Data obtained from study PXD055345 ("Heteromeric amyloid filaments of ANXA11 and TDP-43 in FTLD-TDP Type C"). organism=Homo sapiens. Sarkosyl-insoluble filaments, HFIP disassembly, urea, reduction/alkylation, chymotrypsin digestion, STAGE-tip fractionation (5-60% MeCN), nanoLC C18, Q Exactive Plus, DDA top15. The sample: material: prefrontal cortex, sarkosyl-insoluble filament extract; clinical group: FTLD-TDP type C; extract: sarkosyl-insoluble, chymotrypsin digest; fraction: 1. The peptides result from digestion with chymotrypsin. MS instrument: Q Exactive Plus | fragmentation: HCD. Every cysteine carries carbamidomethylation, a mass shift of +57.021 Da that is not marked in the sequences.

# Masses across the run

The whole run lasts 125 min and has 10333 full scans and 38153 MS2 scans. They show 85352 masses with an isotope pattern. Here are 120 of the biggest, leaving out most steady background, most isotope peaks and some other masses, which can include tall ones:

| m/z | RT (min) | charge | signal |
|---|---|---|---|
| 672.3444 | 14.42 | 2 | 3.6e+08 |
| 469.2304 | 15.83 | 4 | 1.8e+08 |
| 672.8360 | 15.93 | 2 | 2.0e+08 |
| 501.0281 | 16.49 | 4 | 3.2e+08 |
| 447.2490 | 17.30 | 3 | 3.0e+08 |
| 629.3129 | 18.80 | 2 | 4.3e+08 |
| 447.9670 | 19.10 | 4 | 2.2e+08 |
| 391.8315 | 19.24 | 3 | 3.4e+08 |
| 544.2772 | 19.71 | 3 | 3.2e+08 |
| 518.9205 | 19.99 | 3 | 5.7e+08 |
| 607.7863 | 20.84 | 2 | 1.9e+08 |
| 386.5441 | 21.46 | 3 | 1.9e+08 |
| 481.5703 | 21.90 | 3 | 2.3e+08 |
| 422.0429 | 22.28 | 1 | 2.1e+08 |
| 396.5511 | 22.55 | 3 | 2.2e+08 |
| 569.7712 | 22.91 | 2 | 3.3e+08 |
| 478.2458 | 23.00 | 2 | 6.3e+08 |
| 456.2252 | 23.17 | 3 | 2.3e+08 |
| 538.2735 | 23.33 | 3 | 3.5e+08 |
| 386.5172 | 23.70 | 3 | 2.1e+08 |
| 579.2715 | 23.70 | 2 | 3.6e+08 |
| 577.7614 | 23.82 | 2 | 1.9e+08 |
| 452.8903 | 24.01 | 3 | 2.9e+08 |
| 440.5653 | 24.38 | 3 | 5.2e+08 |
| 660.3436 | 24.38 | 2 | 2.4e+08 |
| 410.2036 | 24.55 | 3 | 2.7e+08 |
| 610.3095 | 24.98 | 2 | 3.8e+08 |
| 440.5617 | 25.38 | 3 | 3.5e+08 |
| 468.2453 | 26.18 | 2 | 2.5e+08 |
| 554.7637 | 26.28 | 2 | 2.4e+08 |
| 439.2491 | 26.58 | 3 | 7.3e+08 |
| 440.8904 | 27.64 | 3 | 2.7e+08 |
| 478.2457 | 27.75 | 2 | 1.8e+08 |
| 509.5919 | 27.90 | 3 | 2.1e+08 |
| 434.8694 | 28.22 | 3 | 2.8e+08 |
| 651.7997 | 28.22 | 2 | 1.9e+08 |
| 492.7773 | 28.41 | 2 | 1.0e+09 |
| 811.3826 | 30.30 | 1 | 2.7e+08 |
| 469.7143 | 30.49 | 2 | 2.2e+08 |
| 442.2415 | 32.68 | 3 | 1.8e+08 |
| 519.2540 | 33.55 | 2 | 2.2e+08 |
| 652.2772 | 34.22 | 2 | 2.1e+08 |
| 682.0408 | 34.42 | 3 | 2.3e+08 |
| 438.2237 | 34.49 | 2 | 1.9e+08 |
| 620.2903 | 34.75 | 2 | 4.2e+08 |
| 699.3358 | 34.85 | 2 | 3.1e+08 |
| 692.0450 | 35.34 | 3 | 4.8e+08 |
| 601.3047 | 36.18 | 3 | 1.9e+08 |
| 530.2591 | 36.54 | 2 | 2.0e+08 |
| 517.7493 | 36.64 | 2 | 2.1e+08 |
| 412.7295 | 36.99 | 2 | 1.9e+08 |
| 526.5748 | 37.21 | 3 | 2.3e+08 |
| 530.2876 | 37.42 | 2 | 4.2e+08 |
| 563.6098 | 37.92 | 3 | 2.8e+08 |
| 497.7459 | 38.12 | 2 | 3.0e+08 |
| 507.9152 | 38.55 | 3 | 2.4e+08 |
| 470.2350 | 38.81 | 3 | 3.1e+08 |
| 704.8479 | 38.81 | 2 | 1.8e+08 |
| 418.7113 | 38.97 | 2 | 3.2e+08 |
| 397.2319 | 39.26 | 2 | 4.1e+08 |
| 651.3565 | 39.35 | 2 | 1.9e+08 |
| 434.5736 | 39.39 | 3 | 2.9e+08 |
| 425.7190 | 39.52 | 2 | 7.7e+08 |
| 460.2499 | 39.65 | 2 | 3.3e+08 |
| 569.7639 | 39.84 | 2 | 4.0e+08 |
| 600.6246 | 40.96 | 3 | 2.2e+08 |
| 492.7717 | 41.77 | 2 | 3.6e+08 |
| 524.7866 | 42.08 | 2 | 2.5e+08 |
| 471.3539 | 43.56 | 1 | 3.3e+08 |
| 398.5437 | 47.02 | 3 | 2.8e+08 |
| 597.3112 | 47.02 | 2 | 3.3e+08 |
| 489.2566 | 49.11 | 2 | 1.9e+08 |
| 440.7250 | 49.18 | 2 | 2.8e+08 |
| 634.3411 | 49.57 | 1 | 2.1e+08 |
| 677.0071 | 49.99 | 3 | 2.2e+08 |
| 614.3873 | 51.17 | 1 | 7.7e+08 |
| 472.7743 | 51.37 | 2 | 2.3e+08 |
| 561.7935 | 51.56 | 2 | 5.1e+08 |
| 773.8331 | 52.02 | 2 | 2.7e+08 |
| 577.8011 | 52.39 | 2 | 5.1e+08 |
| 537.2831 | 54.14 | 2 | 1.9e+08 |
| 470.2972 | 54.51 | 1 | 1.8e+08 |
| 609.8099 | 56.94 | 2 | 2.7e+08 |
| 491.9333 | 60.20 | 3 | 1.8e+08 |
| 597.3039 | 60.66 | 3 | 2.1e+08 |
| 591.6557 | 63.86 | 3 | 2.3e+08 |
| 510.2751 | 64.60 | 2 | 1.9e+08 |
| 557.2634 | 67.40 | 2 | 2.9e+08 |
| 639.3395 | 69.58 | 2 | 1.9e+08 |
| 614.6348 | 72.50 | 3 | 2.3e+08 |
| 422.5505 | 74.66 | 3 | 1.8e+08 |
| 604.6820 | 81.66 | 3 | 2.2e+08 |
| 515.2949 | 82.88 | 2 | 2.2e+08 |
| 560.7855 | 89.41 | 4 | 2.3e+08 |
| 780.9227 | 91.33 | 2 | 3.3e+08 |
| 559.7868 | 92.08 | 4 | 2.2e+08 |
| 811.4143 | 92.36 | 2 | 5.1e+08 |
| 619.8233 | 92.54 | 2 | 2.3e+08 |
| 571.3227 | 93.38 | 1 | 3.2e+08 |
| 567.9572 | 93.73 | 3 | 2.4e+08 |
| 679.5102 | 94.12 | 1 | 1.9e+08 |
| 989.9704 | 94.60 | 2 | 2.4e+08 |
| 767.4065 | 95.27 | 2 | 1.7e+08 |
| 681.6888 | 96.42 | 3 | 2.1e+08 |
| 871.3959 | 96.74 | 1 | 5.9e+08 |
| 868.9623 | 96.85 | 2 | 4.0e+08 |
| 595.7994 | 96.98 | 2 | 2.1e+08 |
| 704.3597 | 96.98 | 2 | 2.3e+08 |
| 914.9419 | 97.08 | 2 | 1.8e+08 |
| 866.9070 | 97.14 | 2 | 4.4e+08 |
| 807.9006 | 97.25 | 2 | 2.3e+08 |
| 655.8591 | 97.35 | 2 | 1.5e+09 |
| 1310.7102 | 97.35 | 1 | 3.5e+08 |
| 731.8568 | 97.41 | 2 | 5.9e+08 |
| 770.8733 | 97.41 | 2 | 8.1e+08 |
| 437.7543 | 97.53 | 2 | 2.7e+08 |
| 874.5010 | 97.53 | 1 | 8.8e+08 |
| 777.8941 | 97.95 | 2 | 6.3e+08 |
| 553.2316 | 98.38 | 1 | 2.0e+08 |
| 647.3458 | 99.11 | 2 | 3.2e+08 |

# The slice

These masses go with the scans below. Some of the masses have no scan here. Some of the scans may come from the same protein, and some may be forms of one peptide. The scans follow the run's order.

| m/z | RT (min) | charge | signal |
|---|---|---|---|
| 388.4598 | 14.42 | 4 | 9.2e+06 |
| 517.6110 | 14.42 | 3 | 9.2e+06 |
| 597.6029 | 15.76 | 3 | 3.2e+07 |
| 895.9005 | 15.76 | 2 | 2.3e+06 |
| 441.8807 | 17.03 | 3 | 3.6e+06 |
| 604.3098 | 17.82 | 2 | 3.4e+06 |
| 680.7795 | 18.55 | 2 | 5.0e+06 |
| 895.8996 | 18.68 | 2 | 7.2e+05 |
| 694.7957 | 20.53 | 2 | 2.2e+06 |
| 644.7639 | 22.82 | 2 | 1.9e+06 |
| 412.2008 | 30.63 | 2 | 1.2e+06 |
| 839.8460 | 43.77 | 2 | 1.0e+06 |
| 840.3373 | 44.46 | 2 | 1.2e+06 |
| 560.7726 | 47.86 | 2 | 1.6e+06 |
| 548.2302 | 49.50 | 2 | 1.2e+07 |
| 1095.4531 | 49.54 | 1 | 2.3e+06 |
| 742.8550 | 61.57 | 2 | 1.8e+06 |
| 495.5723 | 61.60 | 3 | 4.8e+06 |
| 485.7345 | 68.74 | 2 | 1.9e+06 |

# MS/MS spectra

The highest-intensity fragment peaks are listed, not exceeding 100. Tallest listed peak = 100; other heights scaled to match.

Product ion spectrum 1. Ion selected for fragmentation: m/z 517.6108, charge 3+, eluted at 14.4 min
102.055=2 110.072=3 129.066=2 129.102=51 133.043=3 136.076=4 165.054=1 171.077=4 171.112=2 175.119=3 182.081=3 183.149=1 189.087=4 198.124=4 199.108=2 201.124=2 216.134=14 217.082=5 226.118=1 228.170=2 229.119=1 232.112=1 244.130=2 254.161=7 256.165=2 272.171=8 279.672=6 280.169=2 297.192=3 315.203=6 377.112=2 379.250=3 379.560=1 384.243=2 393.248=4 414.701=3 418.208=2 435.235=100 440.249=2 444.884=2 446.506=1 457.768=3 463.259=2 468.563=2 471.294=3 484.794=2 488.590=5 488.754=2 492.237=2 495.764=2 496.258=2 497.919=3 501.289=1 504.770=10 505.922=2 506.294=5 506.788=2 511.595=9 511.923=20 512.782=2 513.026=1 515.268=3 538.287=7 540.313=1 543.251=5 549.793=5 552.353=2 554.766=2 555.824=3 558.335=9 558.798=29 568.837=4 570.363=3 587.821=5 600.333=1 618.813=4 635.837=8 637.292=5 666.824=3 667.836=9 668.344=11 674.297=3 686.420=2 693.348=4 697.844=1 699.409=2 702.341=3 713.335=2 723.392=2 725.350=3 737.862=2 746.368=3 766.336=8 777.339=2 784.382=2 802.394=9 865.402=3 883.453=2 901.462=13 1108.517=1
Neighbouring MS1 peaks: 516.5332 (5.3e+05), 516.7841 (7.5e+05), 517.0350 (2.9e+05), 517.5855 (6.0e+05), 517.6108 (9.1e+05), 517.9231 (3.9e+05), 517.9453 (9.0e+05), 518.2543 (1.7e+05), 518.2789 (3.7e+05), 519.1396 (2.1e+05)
Identified fragments: 182.081: y1, 435.235: y3, 637.292: y5, 766.336: y6, 865.402: y7, 1108.517: y9, 554.766: y9++, 618.813: y10++, 668.344: y11++, 216.134: b2, 315.203: b3, 686.420: b6, 393.248: b7++, 457.768: b8++, 501.289: b9++, 558.798: b10++, 418.208: y3-NH3, 723.392: y12-H2O++, 198.124: b2-H2O, 199.108: b2-NH3, 297.192: b3-H2O, 540.313: b5-H2O, 384.243: b7-H2O++, 549.793: b10-H2O++, 189.087: internal-ES-CO, 201.124: internal-VE-CO, 217.082: internal-ES, 228.170: internal-KV, 229.119: internal-VE, 244.130: internal-KD, 254.161: internal-PR, 471.294: internal-KVKD, 102.055: E immonium, 136.076: Y immonium
Best match: SKVKDKVESDPRY - near certain, 99%
From: Transcription elongation regulator 1 (TCERG1, O14776)

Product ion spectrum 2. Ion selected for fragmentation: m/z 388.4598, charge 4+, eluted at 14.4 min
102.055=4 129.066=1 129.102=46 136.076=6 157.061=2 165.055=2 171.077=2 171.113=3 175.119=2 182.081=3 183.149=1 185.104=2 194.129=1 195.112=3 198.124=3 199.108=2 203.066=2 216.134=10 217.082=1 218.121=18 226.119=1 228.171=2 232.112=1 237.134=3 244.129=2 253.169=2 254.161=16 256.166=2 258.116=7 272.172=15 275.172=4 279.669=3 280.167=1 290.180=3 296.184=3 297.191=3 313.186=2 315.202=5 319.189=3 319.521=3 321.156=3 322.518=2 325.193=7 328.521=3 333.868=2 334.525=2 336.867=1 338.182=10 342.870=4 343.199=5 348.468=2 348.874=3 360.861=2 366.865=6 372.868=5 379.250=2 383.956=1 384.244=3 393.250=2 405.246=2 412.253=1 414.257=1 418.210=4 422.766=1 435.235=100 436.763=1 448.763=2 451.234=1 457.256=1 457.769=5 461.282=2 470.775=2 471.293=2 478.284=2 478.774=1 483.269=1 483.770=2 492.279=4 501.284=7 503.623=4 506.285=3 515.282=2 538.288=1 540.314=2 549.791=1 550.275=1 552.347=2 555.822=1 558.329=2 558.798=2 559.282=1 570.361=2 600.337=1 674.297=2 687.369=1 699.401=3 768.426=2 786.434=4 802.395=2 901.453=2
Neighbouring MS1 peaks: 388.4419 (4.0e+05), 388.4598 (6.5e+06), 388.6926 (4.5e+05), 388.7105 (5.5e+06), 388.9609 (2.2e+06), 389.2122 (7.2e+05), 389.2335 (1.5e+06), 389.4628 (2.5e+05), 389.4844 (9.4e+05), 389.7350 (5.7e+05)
The same neutral mass as scan 1, at another charge and at about the same time. The peaks in common include scan 1's b2, b3, b7++, b8++, b9++, b10++, y1 and y3.
Identified fragments: 182.081: y1, 338.182: y2, 435.235: y3, 218.121: y3++, 216.134: b2, 315.202: b3, 558.329: b5, 279.669: b5++, 393.250: b7++, 457.769: b8++, 501.284: b9++, 334.525: b9+++, 558.798: b10++, 372.868: b10+++, 457.256: b12+++, 321.156: y2-NH3, 418.210: y3-NH3, 198.124: b2-H2O, 199.108: b2-NH3, 297.191: b3-H2O, 540.314: b5-H2O, 384.244: b7-H2O++, 448.763: b8-H2O++, 492.279: b9-H2O++, 549.791: b10-H2O++, 383.956: precursor-H2O++++, 203.066: internal-SD, 217.082: internal-ES, 228.171: internal-KV, 244.129: internal-KD, 254.161: internal-PR, 343.199: internal-VKD, 471.293: internal-KVKD, 102.055: E immonium, 136.076: Y immonium
Best match: SKVKDKVESDPRY - near certain, 98%
From: Transcription elongation regulator 1 (TCERG1, O14776)

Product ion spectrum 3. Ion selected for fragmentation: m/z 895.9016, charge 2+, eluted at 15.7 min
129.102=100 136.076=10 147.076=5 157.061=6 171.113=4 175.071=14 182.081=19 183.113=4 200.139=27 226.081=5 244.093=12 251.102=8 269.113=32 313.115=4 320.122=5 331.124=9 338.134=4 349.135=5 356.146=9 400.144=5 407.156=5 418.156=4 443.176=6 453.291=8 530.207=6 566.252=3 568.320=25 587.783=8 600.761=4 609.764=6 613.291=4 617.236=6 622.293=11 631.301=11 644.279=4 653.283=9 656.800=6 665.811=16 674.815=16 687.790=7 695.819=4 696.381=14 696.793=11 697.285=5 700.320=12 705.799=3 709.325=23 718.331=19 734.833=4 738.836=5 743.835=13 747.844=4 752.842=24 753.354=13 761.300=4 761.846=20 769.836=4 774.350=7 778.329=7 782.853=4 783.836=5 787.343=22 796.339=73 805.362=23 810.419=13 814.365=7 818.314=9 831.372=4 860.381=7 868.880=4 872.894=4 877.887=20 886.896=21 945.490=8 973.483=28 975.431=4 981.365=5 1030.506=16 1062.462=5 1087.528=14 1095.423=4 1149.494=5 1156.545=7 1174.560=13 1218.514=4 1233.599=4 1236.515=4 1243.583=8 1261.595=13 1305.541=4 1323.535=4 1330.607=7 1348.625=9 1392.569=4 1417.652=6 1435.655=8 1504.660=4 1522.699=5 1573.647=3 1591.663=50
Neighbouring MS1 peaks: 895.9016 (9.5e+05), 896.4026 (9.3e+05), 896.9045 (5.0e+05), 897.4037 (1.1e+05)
Identified fragments: 182.081: y1, 269.113: y2, 356.146: y3, 443.176: y4, 530.207: y5, 617.236: y6, 761.300: y8, 818.314: y9, 1095.423: y12, 1591.663: y16, 796.339: y16++, 860.381: y17++, 200.139: b2, 453.291: b4, 568.320: b5, 696.381: b6, 810.419: b8, 973.483: b9, 1030.506: b10, 1087.528: b11, 1174.560: b12, 587.783: b12++, 1261.595: b13, 631.301: b13++, 1348.625: b14, 674.815: b14++, 1435.655: b15, 718.331: b15++, 1522.699: b16, 761.846: b16++, 805.362: b17++, 251.102: y2-H2O, 338.134: y3-H2O, 1573.647: y16-H2O, 183.113: b2-NH3, 1156.545: b12-H2O, 1243.583: b13-H2O, 622.293: b13-H2O++, 1330.607: b14-H2O, 665.811: b14-H2O++, 1417.652: b15-H2O, 709.325: b15-H2O++, 752.842: b16-H2O++, 945.490: a9, 1233.599: a13, 886.896: precursor-H2O++, 147.076: internal-SS-CO, 157.061: internal-SS-H2O, 175.071: internal-SS, 244.093: internal-N[+0.9840]Q, 349.135: internal-SSSS, 136.076: Y immonium
Best match: AKPRN[+0.9840]QGGYGGSSSSSSY - very likely, 95%
From: Heterogeneous nuclear ribonucleoprotein A1 (HNRNPA1, P09651) (or a close relative)

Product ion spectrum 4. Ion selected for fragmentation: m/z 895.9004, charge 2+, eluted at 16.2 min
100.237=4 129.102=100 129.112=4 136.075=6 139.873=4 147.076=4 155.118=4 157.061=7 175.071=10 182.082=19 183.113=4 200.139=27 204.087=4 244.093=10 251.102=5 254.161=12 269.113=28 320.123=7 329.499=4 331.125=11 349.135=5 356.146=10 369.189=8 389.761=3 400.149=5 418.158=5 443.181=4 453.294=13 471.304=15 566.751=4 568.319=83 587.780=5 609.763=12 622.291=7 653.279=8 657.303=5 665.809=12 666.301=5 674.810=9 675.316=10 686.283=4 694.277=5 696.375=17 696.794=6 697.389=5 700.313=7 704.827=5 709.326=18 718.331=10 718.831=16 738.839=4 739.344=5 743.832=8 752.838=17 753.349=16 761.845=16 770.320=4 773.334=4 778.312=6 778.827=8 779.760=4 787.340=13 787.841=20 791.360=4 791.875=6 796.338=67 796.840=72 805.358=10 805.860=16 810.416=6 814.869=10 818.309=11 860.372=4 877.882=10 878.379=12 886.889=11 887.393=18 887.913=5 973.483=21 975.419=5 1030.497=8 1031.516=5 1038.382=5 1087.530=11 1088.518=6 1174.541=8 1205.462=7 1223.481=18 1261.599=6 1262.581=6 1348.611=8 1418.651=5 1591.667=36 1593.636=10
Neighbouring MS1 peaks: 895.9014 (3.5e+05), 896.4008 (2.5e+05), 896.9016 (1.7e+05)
The same precursor as scan 3. Recurring here: scan 3's y1, y2, y3, y4, y9, y16, y16++ and y17++.
Identified fragments: 182.082: y1, 269.113: y2, 356.146: y3, 443.181: y4, 818.309: y9, 1038.382: y11, 1223.481: y13, 1591.667: y16, 796.338: y16++, 860.372: y17++, 200.139: b2, 453.294: b4, 568.319: b5, 696.375: b6, 810.416: b8, 973.483: b9, 1030.497: b10, 1087.530: b11, 1174.541: b12, 587.780: b12++, 1261.599: b13, 1348.611: b14, 674.810: b14++, 718.331: b15++, 761.845: b16++, 805.358: b17++, 251.102: y2-H2O, 1205.462: y13-H2O, 787.340: y16-H2O++, 183.113: b2-NH3, 622.291: b13-H2O++, 665.809: b14-H2O++, 666.301: b14-NH3++, 1418.651: b15-NH3, 709.326: b15-H2O++, 752.838: b16-H2O++, 753.349: b16-NH3++, 796.840: b17-NH3++, 886.889: precursor-H2O++, 887.393: precursor-NH3++, 147.076: internal-SS-CO, 157.061: internal-SS-H2O, 175.071: internal-SS, 244.093: internal-N[+0.9840]Q, 254.161: internal-PR, 349.135: internal-SSSS, 369.189: internal-PRN[+0.9840], 129.112: R immonium, 136.075: Y immonium, 675.316: b14++ iso1, 718.831: b15++ iso1, 787.841: y16-H2O++ iso1, 805.860: b17++ iso1
Best match: AKPRN[+0.9840]QGGYGGSSSSSSY - very likely, 90% / AKPRNQ[+0.9840]GGYGGSSSSSSY - long shot, 5%
From: Heterogeneous nuclear ribonucleoprotein A1 (HNRNPA1, P09651) (or a close relative)

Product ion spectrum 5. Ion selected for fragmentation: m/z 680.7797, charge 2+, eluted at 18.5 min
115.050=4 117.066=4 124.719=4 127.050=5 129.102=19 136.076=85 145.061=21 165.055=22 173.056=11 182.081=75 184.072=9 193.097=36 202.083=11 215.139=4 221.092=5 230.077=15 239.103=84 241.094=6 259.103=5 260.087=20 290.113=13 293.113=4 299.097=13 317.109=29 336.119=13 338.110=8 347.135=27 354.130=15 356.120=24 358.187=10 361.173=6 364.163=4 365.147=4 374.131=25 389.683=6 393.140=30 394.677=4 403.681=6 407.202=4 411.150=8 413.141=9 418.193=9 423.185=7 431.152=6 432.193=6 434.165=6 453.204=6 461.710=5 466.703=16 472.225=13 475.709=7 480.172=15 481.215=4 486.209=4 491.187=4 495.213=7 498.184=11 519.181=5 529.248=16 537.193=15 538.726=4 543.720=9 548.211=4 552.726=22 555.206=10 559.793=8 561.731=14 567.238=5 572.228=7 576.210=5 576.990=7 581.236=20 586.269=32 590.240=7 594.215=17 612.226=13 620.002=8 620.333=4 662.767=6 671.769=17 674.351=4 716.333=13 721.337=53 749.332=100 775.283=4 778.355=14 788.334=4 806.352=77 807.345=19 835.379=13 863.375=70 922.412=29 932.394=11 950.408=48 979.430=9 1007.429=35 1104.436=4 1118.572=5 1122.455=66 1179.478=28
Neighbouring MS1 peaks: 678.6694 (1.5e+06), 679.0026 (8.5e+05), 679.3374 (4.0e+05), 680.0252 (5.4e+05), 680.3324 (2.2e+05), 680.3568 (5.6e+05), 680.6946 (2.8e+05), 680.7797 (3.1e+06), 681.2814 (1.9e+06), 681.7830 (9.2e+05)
Identified fragments: 182.081: y1, 239.103: y2, 354.130: y3, 411.150: y4, 498.184: y5, 555.206: y6, 612.226: y7, 775.283: y8, 115.050: b2, 202.083: b3, 358.187: b4, 472.225: b6, 529.248: b7, 586.269: b8, 749.332: b9, 806.352: b10, 403.681: b10++, 863.375: b11, 432.193: b11++, 950.408: b12, 475.709: b12++, 1007.429: b13, 1122.455: b14, 561.731: b14++, 1179.478: b15, 590.240: b15++, 221.092: y2-H2O, 336.119: y3-H2O, 393.140: y4-H2O, 480.172: y5-H2O, 537.193: y6-H2O, 594.215: y7-H2O, 184.072: b3-H2O, 394.677: b10-H2O++, 423.185: b11-H2O++, 932.394: b12-H2O, 466.703: b12-H2O++, 495.213: b13-H2O++, 1104.436: b14-H2O, 552.726: b14-H2O++, 581.236: b15-H2O++, 721.337: a9, 778.355: a10, 835.379: a11, 922.412: a12, 979.430: a13, 671.769: precursor-H2O++, 117.066: internal-GS-CO, 127.050: internal-GS-H2O, 145.061: internal-GS, 173.056: internal-GD, 230.077: internal-GDG, 259.103: internal-GGSG, 260.087: internal-SGD, 317.109: internal-GSGD, 365.147: internal-YGGS, 136.076: Y immonium
Best match: GGSRGGGGYGGSGDGY - near certain, 99%
From: Heterogeneous nuclear ribonucleoprotein A1 (HNRNPA1, P09651) (or a close relative)

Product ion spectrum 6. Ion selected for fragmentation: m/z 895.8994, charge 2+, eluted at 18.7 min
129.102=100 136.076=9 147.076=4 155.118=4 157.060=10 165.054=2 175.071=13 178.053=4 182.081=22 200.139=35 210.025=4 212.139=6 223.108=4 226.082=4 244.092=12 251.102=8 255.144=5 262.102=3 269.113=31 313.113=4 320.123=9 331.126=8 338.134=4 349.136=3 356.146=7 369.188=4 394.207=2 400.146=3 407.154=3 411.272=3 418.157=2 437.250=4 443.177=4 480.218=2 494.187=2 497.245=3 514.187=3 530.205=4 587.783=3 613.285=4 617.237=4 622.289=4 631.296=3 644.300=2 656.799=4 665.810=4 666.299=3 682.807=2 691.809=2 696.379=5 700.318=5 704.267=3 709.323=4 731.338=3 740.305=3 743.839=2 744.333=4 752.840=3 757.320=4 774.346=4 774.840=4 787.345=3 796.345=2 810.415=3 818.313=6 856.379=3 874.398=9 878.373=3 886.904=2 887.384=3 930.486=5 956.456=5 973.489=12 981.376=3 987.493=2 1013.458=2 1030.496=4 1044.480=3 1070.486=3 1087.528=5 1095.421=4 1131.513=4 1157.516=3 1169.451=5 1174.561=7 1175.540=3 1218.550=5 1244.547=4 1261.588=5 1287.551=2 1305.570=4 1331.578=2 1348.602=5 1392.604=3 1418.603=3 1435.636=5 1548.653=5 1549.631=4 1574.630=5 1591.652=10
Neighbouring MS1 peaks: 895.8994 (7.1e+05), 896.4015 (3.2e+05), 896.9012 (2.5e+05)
The same precursor as scan 4, but 2 min later. A modification may sit on another residue here, which would move the fragments between the two sites. Recurring here: scan 4's b14, y1, y2, y3, y4, y9, y16 and y16++.
Identified fragments: 182.081: y1, 269.113: y2, 356.146: y3, 443.177: y4, 530.205: y5, 617.237: y6, 704.267: y7, 818.313: y9, 981.376: y10, 1095.421: y12, 1591.652: y16, 796.345: y16++, 200.139: b2, 696.379: b6, 810.415: b8, 973.489: b9, 1030.496: b10, 1087.528: b11, 1174.561: b12, 587.783: b12++, 1261.588: b13, 631.296: b13++, 1348.602: b14, 1435.636: b15, 251.102: y2-H2O, 338.134: y3-H2O, 1574.630: y16-NH3, 437.250: b4-NH3, 956.456: b9-NH3, 1070.486: b11-NH3, 1157.516: b12-NH3, 1244.547: b13-NH3, 622.289: b13-H2O++, 1331.578: b14-NH3, 665.810: b14-H2O++, 666.299: b14-NH3++, 1418.603: b15-NH3, 709.323: b15-H2O++, 752.840: b16-H2O++, 886.904: precursor-H2O++, 887.384: precursor-NH3++, 147.076: internal-SS-CO, 157.060: internal-SS-H2O, 175.071: internal-SS, 244.092: internal-SSS-H2O, 255.144: internal-PR[+0.9840], 262.102: internal-SSS, 349.136: internal-SSSS, 369.188: internal-PR[+0.9840]N, 497.245: internal-PR[+0.9840]NQ, 136.076: Y immonium
Best match: AKPR[+0.9840]NQGGYGGSSSSSSY - toss-up, 50% / AKPRN[+0.9840]QGGYGGSSSSSSY - long shot, 25% / AKPRNQ[+0.9840]GGYGGSSSSSSY - long shot, 10%
From: Heterogeneous nuclear ribonucleoprotein A1 (HNRNPA1, P09651) (or a close relative)

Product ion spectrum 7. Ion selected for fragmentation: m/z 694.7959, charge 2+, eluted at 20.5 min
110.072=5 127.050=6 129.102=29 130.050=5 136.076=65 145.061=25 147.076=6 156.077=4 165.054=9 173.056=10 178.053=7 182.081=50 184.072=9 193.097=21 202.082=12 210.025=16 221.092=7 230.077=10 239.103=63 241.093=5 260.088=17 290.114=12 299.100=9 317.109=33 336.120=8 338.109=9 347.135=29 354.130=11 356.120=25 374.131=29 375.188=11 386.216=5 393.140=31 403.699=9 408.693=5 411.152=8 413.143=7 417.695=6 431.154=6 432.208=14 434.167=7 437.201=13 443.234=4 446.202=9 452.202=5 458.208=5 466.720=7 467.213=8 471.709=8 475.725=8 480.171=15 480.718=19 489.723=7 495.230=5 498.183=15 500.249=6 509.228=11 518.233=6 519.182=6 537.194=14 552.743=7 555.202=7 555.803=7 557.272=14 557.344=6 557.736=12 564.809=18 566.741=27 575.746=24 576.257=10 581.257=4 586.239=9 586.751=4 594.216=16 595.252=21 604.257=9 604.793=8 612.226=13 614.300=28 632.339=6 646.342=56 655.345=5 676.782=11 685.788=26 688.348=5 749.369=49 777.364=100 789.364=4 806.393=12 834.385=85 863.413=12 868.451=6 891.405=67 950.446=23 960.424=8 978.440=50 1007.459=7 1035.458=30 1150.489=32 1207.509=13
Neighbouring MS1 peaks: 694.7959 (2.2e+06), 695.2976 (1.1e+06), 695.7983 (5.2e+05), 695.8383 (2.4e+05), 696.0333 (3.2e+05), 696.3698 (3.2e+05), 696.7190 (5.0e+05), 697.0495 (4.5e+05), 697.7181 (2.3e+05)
Relative to scan 5, this peptide measures about 28.03 Da heavier. The peaks in common include that scan's b3, y1, y2, y3, y4, y5, y6 and y7. Shifted by that mass, divided by the ion's charge: scan 5's b4 to 386.216, b8 to 614.300, b9 to 777.364, b10 to 834.385, b10++ to 417.695.
Identified fragments: 182.081: y1, 239.103: y2, 354.130: y3, 411.152: y4, 498.183: y5, 555.202: y6, 612.226: y7, 202.082: b3, 386.216: b4, 443.234: b5, 614.300: b8, 777.364: b9, 834.385: b10, 417.695: b10++, 891.405: b11, 446.202: b11++, 978.440: b12, 489.723: b12++, 1035.458: b13, 518.233: b13++, 1150.489: b14, 575.746: b14++, 1207.509: b15, 604.257: b15++, 221.092: y2-H2O, 336.120: y3-H2O, 393.140: y4-H2O, 480.171: y5-H2O, 537.194: y6-H2O, 594.216: y7-H2O, 184.072: b3-H2O, 408.693: b10-H2O++, 437.201: b11-H2O++, 960.424: b12-H2O, 480.718: b12-H2O++, 509.228: b13-H2O++, 566.741: b14-H2O++, 595.252: b15-H2O++, 749.369: a9, 806.393: a10, 863.413: a11, 950.446: a12, 1007.459: a13, 685.788: precursor-H2O++, 127.050: internal-GS-H2O, 145.061: internal-GS, 173.056: internal-GD, 230.077: internal-GDG, 260.088: internal-SGD, 317.109: internal-GSGD, 136.076: Y immonium
Best match: GGSR[+28.0313]GGGGYGGSGDGY - very likely, 90%
From: Heterogeneous nuclear ribonucleoprotein A1 (HNRNPA1, P09651) (or a close relative)

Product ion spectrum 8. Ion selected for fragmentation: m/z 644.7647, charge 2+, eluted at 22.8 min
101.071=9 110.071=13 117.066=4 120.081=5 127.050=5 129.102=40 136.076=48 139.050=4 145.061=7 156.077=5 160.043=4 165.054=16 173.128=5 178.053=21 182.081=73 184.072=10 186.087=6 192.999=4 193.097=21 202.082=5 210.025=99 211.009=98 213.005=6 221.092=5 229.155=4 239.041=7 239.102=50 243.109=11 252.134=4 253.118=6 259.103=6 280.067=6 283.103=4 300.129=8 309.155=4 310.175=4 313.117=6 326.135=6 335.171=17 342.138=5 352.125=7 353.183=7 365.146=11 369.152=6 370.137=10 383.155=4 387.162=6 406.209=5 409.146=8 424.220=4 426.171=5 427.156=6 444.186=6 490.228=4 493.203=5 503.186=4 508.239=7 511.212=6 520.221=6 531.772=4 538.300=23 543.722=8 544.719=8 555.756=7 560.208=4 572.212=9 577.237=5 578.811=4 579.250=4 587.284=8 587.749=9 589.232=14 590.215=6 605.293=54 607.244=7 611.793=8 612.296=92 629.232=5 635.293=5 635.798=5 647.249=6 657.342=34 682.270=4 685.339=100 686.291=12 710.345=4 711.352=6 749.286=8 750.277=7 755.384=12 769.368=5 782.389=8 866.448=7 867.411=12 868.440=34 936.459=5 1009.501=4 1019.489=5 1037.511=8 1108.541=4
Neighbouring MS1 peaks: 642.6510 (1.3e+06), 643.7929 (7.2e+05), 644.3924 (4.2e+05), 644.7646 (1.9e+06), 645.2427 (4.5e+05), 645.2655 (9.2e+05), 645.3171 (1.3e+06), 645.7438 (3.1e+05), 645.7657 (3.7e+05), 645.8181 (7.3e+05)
Identified fragments: 182.081: y1, 239.102: y2, 326.135: y3, 383.155: y4, 511.212: y5, 682.270: y7, 145.061: b2, 202.082: b3, 259.103: b4, 387.162: b5, 444.186: b6, 607.244: b7, 221.092: y2-H2O, 365.146: y4-H2O, 493.203: y5-H2O, 127.050: b2-H2O, 184.072: b3-H2O, 369.152: b5-H2O, 370.137: b5-NH3, 426.171: b6-H2O, 427.156: b6-NH3, 589.232: b7-H2O, 590.215: b7-NH3, 647.249: b8-NH3, 117.066: a2, 579.250: a7, 243.109: internal-GGQ, 300.129: internal-GNQ, 101.071: Q immonium, 136.076: Y immonium
Best match: GSGGQGYGNQGSGY - near certain, 99%
From: Heterogeneous nuclear ribonucleoprotein A1 (HNRNPA1, P09651)
Looks chimeric with: RNTNAGAPPGTAY, 2+, precursor 645.31. Ions: 253.118: y2, 508.239: y5, 605.293: y6, 685.339: b7, 782.389: b8, 936.459: b10, 1037.511: b11, 1108.541: b12

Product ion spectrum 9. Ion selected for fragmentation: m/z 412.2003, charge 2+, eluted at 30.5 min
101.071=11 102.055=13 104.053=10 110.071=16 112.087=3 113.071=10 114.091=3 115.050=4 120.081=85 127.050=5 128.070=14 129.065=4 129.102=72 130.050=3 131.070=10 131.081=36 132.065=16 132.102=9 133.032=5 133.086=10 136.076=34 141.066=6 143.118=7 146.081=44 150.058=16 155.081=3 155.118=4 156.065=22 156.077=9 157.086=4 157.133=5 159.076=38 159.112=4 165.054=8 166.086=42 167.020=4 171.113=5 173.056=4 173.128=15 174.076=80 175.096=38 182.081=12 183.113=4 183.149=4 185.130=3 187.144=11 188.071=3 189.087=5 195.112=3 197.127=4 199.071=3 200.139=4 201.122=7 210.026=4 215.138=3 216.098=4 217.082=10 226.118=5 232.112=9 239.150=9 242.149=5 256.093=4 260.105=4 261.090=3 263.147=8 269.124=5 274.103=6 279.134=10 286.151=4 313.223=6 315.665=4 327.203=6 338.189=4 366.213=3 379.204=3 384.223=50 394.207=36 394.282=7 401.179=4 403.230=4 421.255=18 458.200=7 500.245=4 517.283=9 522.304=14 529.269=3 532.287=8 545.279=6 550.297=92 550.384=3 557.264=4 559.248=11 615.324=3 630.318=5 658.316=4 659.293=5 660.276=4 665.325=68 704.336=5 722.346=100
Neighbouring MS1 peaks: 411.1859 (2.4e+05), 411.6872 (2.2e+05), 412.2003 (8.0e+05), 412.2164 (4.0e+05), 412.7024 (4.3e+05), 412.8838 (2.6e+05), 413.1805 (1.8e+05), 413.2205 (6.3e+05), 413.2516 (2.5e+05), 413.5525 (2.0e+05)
Identified fragments: 166.086: y1, 421.255: y3, 550.297: y4, 665.325: y5, 722.346: y6, 159.076: b2, 274.103: b3, 559.248: b5, 658.316: b6, 532.287: y4-H2O, 704.336: y6-H2O, 141.066: b2-H2O, 256.093: b3-H2O, 131.081: a2, 630.318: a6, 401.179: internal-DER, 458.200: internal-GDER, 500.245: internal-DERV, 102.055: E immonium, 112.087: R-NH3 immonium, 120.081: F immonium
Best match: TGDERVF - near certain, 99%
From: Transcription elongation regulator 1 (TCERG1, O14776)

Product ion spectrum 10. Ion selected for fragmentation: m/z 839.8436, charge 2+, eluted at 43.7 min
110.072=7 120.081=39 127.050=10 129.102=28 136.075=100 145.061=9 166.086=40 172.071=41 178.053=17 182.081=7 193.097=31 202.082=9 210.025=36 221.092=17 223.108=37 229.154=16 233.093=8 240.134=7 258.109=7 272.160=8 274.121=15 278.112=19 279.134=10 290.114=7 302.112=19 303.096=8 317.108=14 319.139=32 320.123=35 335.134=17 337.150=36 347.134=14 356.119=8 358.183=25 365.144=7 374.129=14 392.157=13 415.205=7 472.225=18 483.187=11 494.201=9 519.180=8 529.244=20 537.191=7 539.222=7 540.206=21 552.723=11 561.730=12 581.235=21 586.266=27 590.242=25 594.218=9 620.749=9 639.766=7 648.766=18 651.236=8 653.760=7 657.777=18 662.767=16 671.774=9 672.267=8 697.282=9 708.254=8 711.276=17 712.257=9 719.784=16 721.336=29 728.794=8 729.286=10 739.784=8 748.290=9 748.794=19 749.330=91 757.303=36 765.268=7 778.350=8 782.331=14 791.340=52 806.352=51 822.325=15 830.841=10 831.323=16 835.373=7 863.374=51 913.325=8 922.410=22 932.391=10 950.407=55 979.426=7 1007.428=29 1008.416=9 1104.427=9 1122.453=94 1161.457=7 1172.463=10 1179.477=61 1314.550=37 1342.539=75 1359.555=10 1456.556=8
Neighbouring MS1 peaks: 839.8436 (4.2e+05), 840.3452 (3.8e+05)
Compared with scan 5, this peptide measures about 318.13 Da heavier. The peaks in common include that scan's b10, b11, b12, b13, b14, b14++, b15 and b15++. Moved by the same mass: scan 5's y3 to 672.267 (y6 here), y4 to 729.286 (y7 here).
Identified fragments: 166.086: y1, 223.108: y2, 337.150: y3, 672.267: y6, 729.286: y7, 202.082: b3, 358.183: b4, 415.205: b5, 472.225: b6, 529.244: b7, 586.266: b8, 749.330: b9, 806.352: b10, 863.374: b11, 950.407: b12, 1007.428: b13, 1122.453: b14, 561.730: b14++, 1179.477: b15, 590.242: b15++, 1342.539: b16, 671.774: b16++, 728.794: b17++, 757.303: b18++, 319.139: y3-H2O, 320.123: y3-NH3, 483.187: y4-NH3, 540.206: y5-NH3, 711.276: y7-H2O, 712.257: y7-NH3, 913.325: y10-NH3, 932.391: b12-H2O, 552.723: b14-H2O++, 1161.457: b15-H2O, 581.235: b15-H2O++, 662.767: b16-H2O++, 719.784: b17-H2O++, 748.794: b18-NH3++, 721.336: a9, 922.410: a12, 979.426: a13, 1314.550: a16, 830.841: precursor-H2O++, 831.323: precursor-NH3++, 127.050: internal-GS-H2O, 145.061: internal-GS, 172.071: internal-NG, 193.097: internal-GY-CO, 221.092: internal-GY, 278.112: internal-YN, 317.108: internal-GSGD, 335.134: internal-GYN, 365.144: internal-YGGS, 392.157: internal-GYNG, 120.081: F immonium, 136.075: Y immonium
Best match: GGSRGGGGYGGSGDGYNGF - near certain, 99%
From: Heterogeneous nuclear ribonucleoprotein A1 (HNRNPA1, P09651) (or a close relative)

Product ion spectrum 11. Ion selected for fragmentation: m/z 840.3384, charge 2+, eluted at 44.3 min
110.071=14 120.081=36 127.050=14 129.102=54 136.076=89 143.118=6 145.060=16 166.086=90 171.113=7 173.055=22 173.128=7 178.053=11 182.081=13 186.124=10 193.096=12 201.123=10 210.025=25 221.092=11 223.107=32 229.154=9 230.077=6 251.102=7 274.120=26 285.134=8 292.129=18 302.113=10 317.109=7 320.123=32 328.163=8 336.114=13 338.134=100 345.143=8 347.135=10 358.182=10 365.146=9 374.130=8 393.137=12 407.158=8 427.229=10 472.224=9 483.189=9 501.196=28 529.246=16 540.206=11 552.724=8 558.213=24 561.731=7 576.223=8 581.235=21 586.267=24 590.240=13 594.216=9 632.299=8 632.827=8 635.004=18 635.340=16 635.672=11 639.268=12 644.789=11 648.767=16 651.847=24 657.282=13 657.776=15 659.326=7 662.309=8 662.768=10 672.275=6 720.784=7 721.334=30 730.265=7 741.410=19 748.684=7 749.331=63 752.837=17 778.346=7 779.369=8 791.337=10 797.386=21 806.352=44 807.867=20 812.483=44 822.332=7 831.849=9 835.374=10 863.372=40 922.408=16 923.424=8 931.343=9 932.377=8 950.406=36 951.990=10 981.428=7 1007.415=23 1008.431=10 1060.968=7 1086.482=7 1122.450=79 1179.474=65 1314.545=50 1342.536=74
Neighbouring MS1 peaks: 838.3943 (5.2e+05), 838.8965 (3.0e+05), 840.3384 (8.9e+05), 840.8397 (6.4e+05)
Relative to scan 10, this peptide measures about 0.99 Da heavier. Recurring here: that scan's b12, b14, b14++, b15, b15++, b16, y1 and y2. Moved by the same mass: that scan's y3 to 338.134, y7 to 730.265.
Identified fragments: 166.086: y1, 223.107: y2, 338.134: y3, 501.196: y4, 558.213: y5, 730.265: y7, 931.343: y10, 358.182: b4, 472.224: b6, 529.246: b7, 586.267: b8, 749.331: b9, 806.352: b10, 863.372: b11, 950.406: b12, 1122.450: b14, 561.731: b14++, 1179.474: b15, 590.240: b15++, 1342.536: b16, 320.123: y3-H2O, 483.189: y4-H2O, 552.724: b14-H2O++, 581.235: b15-H2O++, 662.768: b16-H2O++, 721.334: a9, 835.374: a11, 922.408: a12, 1314.545: a16, 127.050: internal-GS-H2O, 145.060: internal-GS, 173.055: internal-GD, 193.096: internal-GY-CO, 221.092: internal-GY, 230.077: internal-GDG, 317.109: internal-GSGD, 365.146: internal-YGGS, 393.137: internal-GDGY, 120.081: F immonium, 136.076: Y immonium
Best match: GGSRGGGGYGGSGDGYN[+0.9840]GF - near certain, 99%
From: Heterogeneous nuclear ribonucleoprotein A1 (HNRNPA1, P09651) (or a close relative)

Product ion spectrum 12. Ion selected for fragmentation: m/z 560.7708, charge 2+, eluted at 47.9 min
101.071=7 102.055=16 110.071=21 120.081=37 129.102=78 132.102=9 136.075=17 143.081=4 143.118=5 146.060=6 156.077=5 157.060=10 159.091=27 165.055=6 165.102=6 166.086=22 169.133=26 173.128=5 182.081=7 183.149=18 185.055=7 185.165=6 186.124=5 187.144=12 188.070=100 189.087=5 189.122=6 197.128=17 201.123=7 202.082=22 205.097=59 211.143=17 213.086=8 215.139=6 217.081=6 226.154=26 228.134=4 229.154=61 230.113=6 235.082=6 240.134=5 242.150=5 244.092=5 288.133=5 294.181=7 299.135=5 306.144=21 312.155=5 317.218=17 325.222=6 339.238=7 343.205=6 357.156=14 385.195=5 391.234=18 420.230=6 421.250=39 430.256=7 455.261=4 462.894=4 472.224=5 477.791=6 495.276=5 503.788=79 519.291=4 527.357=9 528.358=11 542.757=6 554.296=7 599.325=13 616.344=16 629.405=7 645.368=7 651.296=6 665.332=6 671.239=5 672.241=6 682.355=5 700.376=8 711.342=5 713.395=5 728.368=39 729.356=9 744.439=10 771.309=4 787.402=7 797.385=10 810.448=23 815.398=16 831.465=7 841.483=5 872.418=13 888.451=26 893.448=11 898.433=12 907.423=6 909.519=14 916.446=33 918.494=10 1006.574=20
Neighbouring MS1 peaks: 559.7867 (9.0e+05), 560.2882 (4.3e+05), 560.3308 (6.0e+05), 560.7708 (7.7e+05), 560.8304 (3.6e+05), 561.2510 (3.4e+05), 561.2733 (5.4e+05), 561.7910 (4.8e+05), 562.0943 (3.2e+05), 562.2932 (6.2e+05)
Identified fragments: 205.097: y1, 306.144: y2, 385.195: b3, 599.325: b5, 728.368: b6, 815.398: b7, 916.446: b8, 288.133: y2-H2O, 711.342: b6-NH3, 797.385: b7-H2O, 898.433: b8-H2O, 700.376: a6, 787.402: a7, 888.451: a8, 102.055: E immonium, 159.091: W immonium
Best match: NNRTLESTW - near certain, 99%
From: Transcription elongation regulator 1 (TCERG1, O14776)

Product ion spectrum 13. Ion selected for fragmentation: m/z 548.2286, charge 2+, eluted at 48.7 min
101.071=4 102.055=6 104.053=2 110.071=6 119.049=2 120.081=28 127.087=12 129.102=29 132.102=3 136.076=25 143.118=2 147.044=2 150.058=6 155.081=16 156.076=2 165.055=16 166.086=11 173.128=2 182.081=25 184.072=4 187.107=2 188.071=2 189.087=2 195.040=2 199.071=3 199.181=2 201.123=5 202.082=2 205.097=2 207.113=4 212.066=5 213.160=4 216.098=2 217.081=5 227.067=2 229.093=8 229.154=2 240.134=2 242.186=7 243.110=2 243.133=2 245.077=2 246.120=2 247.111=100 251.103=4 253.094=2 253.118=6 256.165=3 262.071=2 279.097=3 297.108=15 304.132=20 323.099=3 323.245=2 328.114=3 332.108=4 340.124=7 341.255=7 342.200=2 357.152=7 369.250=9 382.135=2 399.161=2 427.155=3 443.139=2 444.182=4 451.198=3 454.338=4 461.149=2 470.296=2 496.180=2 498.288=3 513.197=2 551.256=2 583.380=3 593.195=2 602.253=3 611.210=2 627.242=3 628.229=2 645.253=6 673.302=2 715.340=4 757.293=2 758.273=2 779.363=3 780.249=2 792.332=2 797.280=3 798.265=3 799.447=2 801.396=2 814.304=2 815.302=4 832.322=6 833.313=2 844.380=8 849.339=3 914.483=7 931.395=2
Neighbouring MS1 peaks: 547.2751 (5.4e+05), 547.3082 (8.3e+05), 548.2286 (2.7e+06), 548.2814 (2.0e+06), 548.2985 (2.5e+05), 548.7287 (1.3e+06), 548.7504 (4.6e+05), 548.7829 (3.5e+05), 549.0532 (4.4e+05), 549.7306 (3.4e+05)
Identified fragments: 150.058: y1, 247.111: y2, 304.132: y3, 451.198: y4, 229.093: b2, 357.152: b3, 444.182: b4, 645.253: b6, 792.332: b7, 849.339: b8, 212.066: b2-NH3, 340.124: b3-NH3, 427.155: b4-NH3, 513.197: b5-H2O, 627.242: b6-H2O, 628.229: b6-NH3, 832.322: b8-NH3, 101.071: Q immonium, 104.053: M immonium, 120.081: F immonium
Best match: NNQSSNFGPM - near certain, 99%
From: Heterogeneous nuclear ribonucleoprotein A1 (HNRNPA1, P09651) (or a close relative)

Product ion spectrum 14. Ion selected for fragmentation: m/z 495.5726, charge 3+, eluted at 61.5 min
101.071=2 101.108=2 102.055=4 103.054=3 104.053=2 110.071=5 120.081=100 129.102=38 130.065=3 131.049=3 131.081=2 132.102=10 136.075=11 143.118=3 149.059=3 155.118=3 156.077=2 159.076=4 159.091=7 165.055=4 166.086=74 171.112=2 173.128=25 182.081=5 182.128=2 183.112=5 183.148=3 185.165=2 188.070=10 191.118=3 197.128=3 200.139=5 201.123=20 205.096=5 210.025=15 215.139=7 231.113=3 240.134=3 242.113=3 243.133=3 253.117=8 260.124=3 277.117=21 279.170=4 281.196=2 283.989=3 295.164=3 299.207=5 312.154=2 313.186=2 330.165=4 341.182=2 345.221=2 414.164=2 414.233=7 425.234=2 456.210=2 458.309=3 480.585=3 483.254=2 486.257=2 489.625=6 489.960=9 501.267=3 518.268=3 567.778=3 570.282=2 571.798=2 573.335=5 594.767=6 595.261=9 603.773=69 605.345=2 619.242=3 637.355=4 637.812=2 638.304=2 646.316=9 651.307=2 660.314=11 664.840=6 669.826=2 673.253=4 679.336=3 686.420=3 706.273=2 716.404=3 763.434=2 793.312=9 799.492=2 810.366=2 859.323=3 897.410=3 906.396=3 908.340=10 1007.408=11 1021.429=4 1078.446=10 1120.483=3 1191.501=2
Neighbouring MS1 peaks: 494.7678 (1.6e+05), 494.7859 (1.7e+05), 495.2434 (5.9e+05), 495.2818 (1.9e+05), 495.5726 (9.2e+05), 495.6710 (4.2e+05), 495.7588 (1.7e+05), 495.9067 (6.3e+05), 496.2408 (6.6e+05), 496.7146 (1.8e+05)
Identified fragments: 166.086: y1, 279.170: y2, 679.336: y5, 897.410: y7, 200.139: b2, 299.207: b3, 414.233: b4, 501.267: b5, 603.773: b11++, 660.314: b12++, 182.128: b2-H2O, 183.112: b2-NH3, 281.196: b3-H2O, 483.254: b5-H2O, 570.282: b6-H2O, 594.767: b11-H2O++, 595.261: b11-NH3++, 651.307: b12-H2O++, 101.108: a1, 143.118: internal-AV-CO, 171.112: internal-AV, 102.055: E immonium, 104.053: M immonium, 120.081: F immonium
Best match: KAVDSSSMREDLF - near certain, 99%
From: Transcription elongation regulator 1 (TCERG1, O14776)

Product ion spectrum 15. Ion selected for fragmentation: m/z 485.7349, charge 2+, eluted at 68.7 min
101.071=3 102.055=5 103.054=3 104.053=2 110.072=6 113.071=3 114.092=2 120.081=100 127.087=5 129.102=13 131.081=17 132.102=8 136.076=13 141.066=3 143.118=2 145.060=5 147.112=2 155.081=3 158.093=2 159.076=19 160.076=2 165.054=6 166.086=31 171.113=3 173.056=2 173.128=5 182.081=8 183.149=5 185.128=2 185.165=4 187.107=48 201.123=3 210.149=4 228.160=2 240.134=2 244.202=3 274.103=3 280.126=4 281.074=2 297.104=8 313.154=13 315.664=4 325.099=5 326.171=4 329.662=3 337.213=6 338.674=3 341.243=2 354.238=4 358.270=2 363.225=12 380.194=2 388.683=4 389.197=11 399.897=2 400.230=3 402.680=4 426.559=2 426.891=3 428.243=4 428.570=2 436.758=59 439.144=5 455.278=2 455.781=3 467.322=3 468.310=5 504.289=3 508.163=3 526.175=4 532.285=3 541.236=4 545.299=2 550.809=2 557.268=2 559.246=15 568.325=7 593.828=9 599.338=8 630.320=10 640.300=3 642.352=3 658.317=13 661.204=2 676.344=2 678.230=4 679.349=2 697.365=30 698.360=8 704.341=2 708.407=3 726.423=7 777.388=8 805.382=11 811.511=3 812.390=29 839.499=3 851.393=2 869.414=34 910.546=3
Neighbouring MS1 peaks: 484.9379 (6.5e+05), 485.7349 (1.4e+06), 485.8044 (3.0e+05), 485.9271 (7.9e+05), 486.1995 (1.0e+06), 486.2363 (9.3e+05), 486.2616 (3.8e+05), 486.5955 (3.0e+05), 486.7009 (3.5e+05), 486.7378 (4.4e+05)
Relative to scan 9, this peptide measures about 147.07 Da heavier. Recurring here: that scan's b2, b3, b5, b6 and y1. Moved by the same mass: that scan's y3 to 568.325 (y4 here), y4 to 697.365 (y5 here), y5 to 812.390 (y6 here), y6 to 869.414 (y7 here).
Identified fragments: 166.086: y1, 313.154: y2, 568.325: y4, 697.365: y5, 812.390: y6, 869.414: y7, 159.076: b2, 274.103: b3, 559.246: b5, 280.126: b5++, 658.317: b6, 329.662: b6++, 805.382: b7, 679.349: y5-H2O, 141.066: b2-H2O, 541.236: b5-H2O, 640.300: b6-H2O, 131.081: a2, 630.320: a6, 777.388: a7, 145.060: internal-GD-CO, 173.056: internal-GD, 532.285: internal-ERVF, 102.055: E immonium, 120.081: F immonium
Best match: TGDERVFF - near certain, 99%
From: Transcription elongation regulator 1 (TCERG1, O14776)

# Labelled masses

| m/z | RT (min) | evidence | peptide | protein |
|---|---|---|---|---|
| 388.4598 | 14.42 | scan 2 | SKVKDKVESDPRY | TCERG1 |
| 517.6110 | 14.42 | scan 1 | SKVKDKVESDPRY | TCERG1 |
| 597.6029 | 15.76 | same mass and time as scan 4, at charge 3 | AKPRN[+0.9840]QGGYGGSSSSSSY (site uncertain) | HNRNPA1 (or a close relative) |
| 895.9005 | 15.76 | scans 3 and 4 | AKPRN[+0.9840]QGGYGGSSSSSSY | HNRNPA1 (or a close relative) |
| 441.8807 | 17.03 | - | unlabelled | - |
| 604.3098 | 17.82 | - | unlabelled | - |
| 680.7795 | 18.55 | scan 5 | GGSRGGGGYGGSGDGY | HNRNPA1 (or a close relative) |
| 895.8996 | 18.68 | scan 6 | AKPR[+0.9840]NQGGYGGSSSSSSY (site uncertain) | HNRNPA1 (or a close relative) |
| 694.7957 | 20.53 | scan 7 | GGSR[+28.0313]GGGGYGGSGDGY | HNRNPA1 (or a close relative) |
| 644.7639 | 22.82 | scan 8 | GSGGQGYGNQGSGY | HNRNPA1 |
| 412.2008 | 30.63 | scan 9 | TGDERVF | TCERG1 |
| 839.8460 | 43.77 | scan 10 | GGSRGGGGYGGSGDGYNGF | HNRNPA1 (or a close relative) |
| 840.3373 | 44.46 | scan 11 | GGSRGGGGYGGSGDGYN[+0.9840]GF | HNRNPA1 (or a close relative) |
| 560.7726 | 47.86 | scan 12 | NNRTLESTW | TCERG1 |
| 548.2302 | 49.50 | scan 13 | NNQSSNFGPM | HNRNPA1 (or a close relative) |
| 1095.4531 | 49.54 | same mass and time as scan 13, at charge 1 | NNQSSNFGPM | HNRNPA1 (or a close relative) |
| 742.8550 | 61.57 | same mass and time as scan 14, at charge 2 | KAVDSSSMREDLF | TCERG1 |
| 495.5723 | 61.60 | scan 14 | KAVDSSSMREDLF | TCERG1 |
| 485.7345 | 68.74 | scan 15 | TGDERVFF | TCERG1 |

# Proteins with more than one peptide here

- Scans 1, 2, 9, 12, 14 and 15: 5 peptides of Transcription elongation regulator 1 (TCERG1, O14776). These scans cover residues 449-457, 539-546 and 815-840 of its 1098 residues.
- Scans 3, 4, 5, 6, 7, 8, 10, 11 and 13: 5 peptides of Heterogeneous nuclear ribonucleoprotein A1 (HNRNPA1, P09651). These scans cover residues 229-247, 268-281, 319-328 and 349-366 of its 372 residues. 4 of the peptides could also come from a close relative.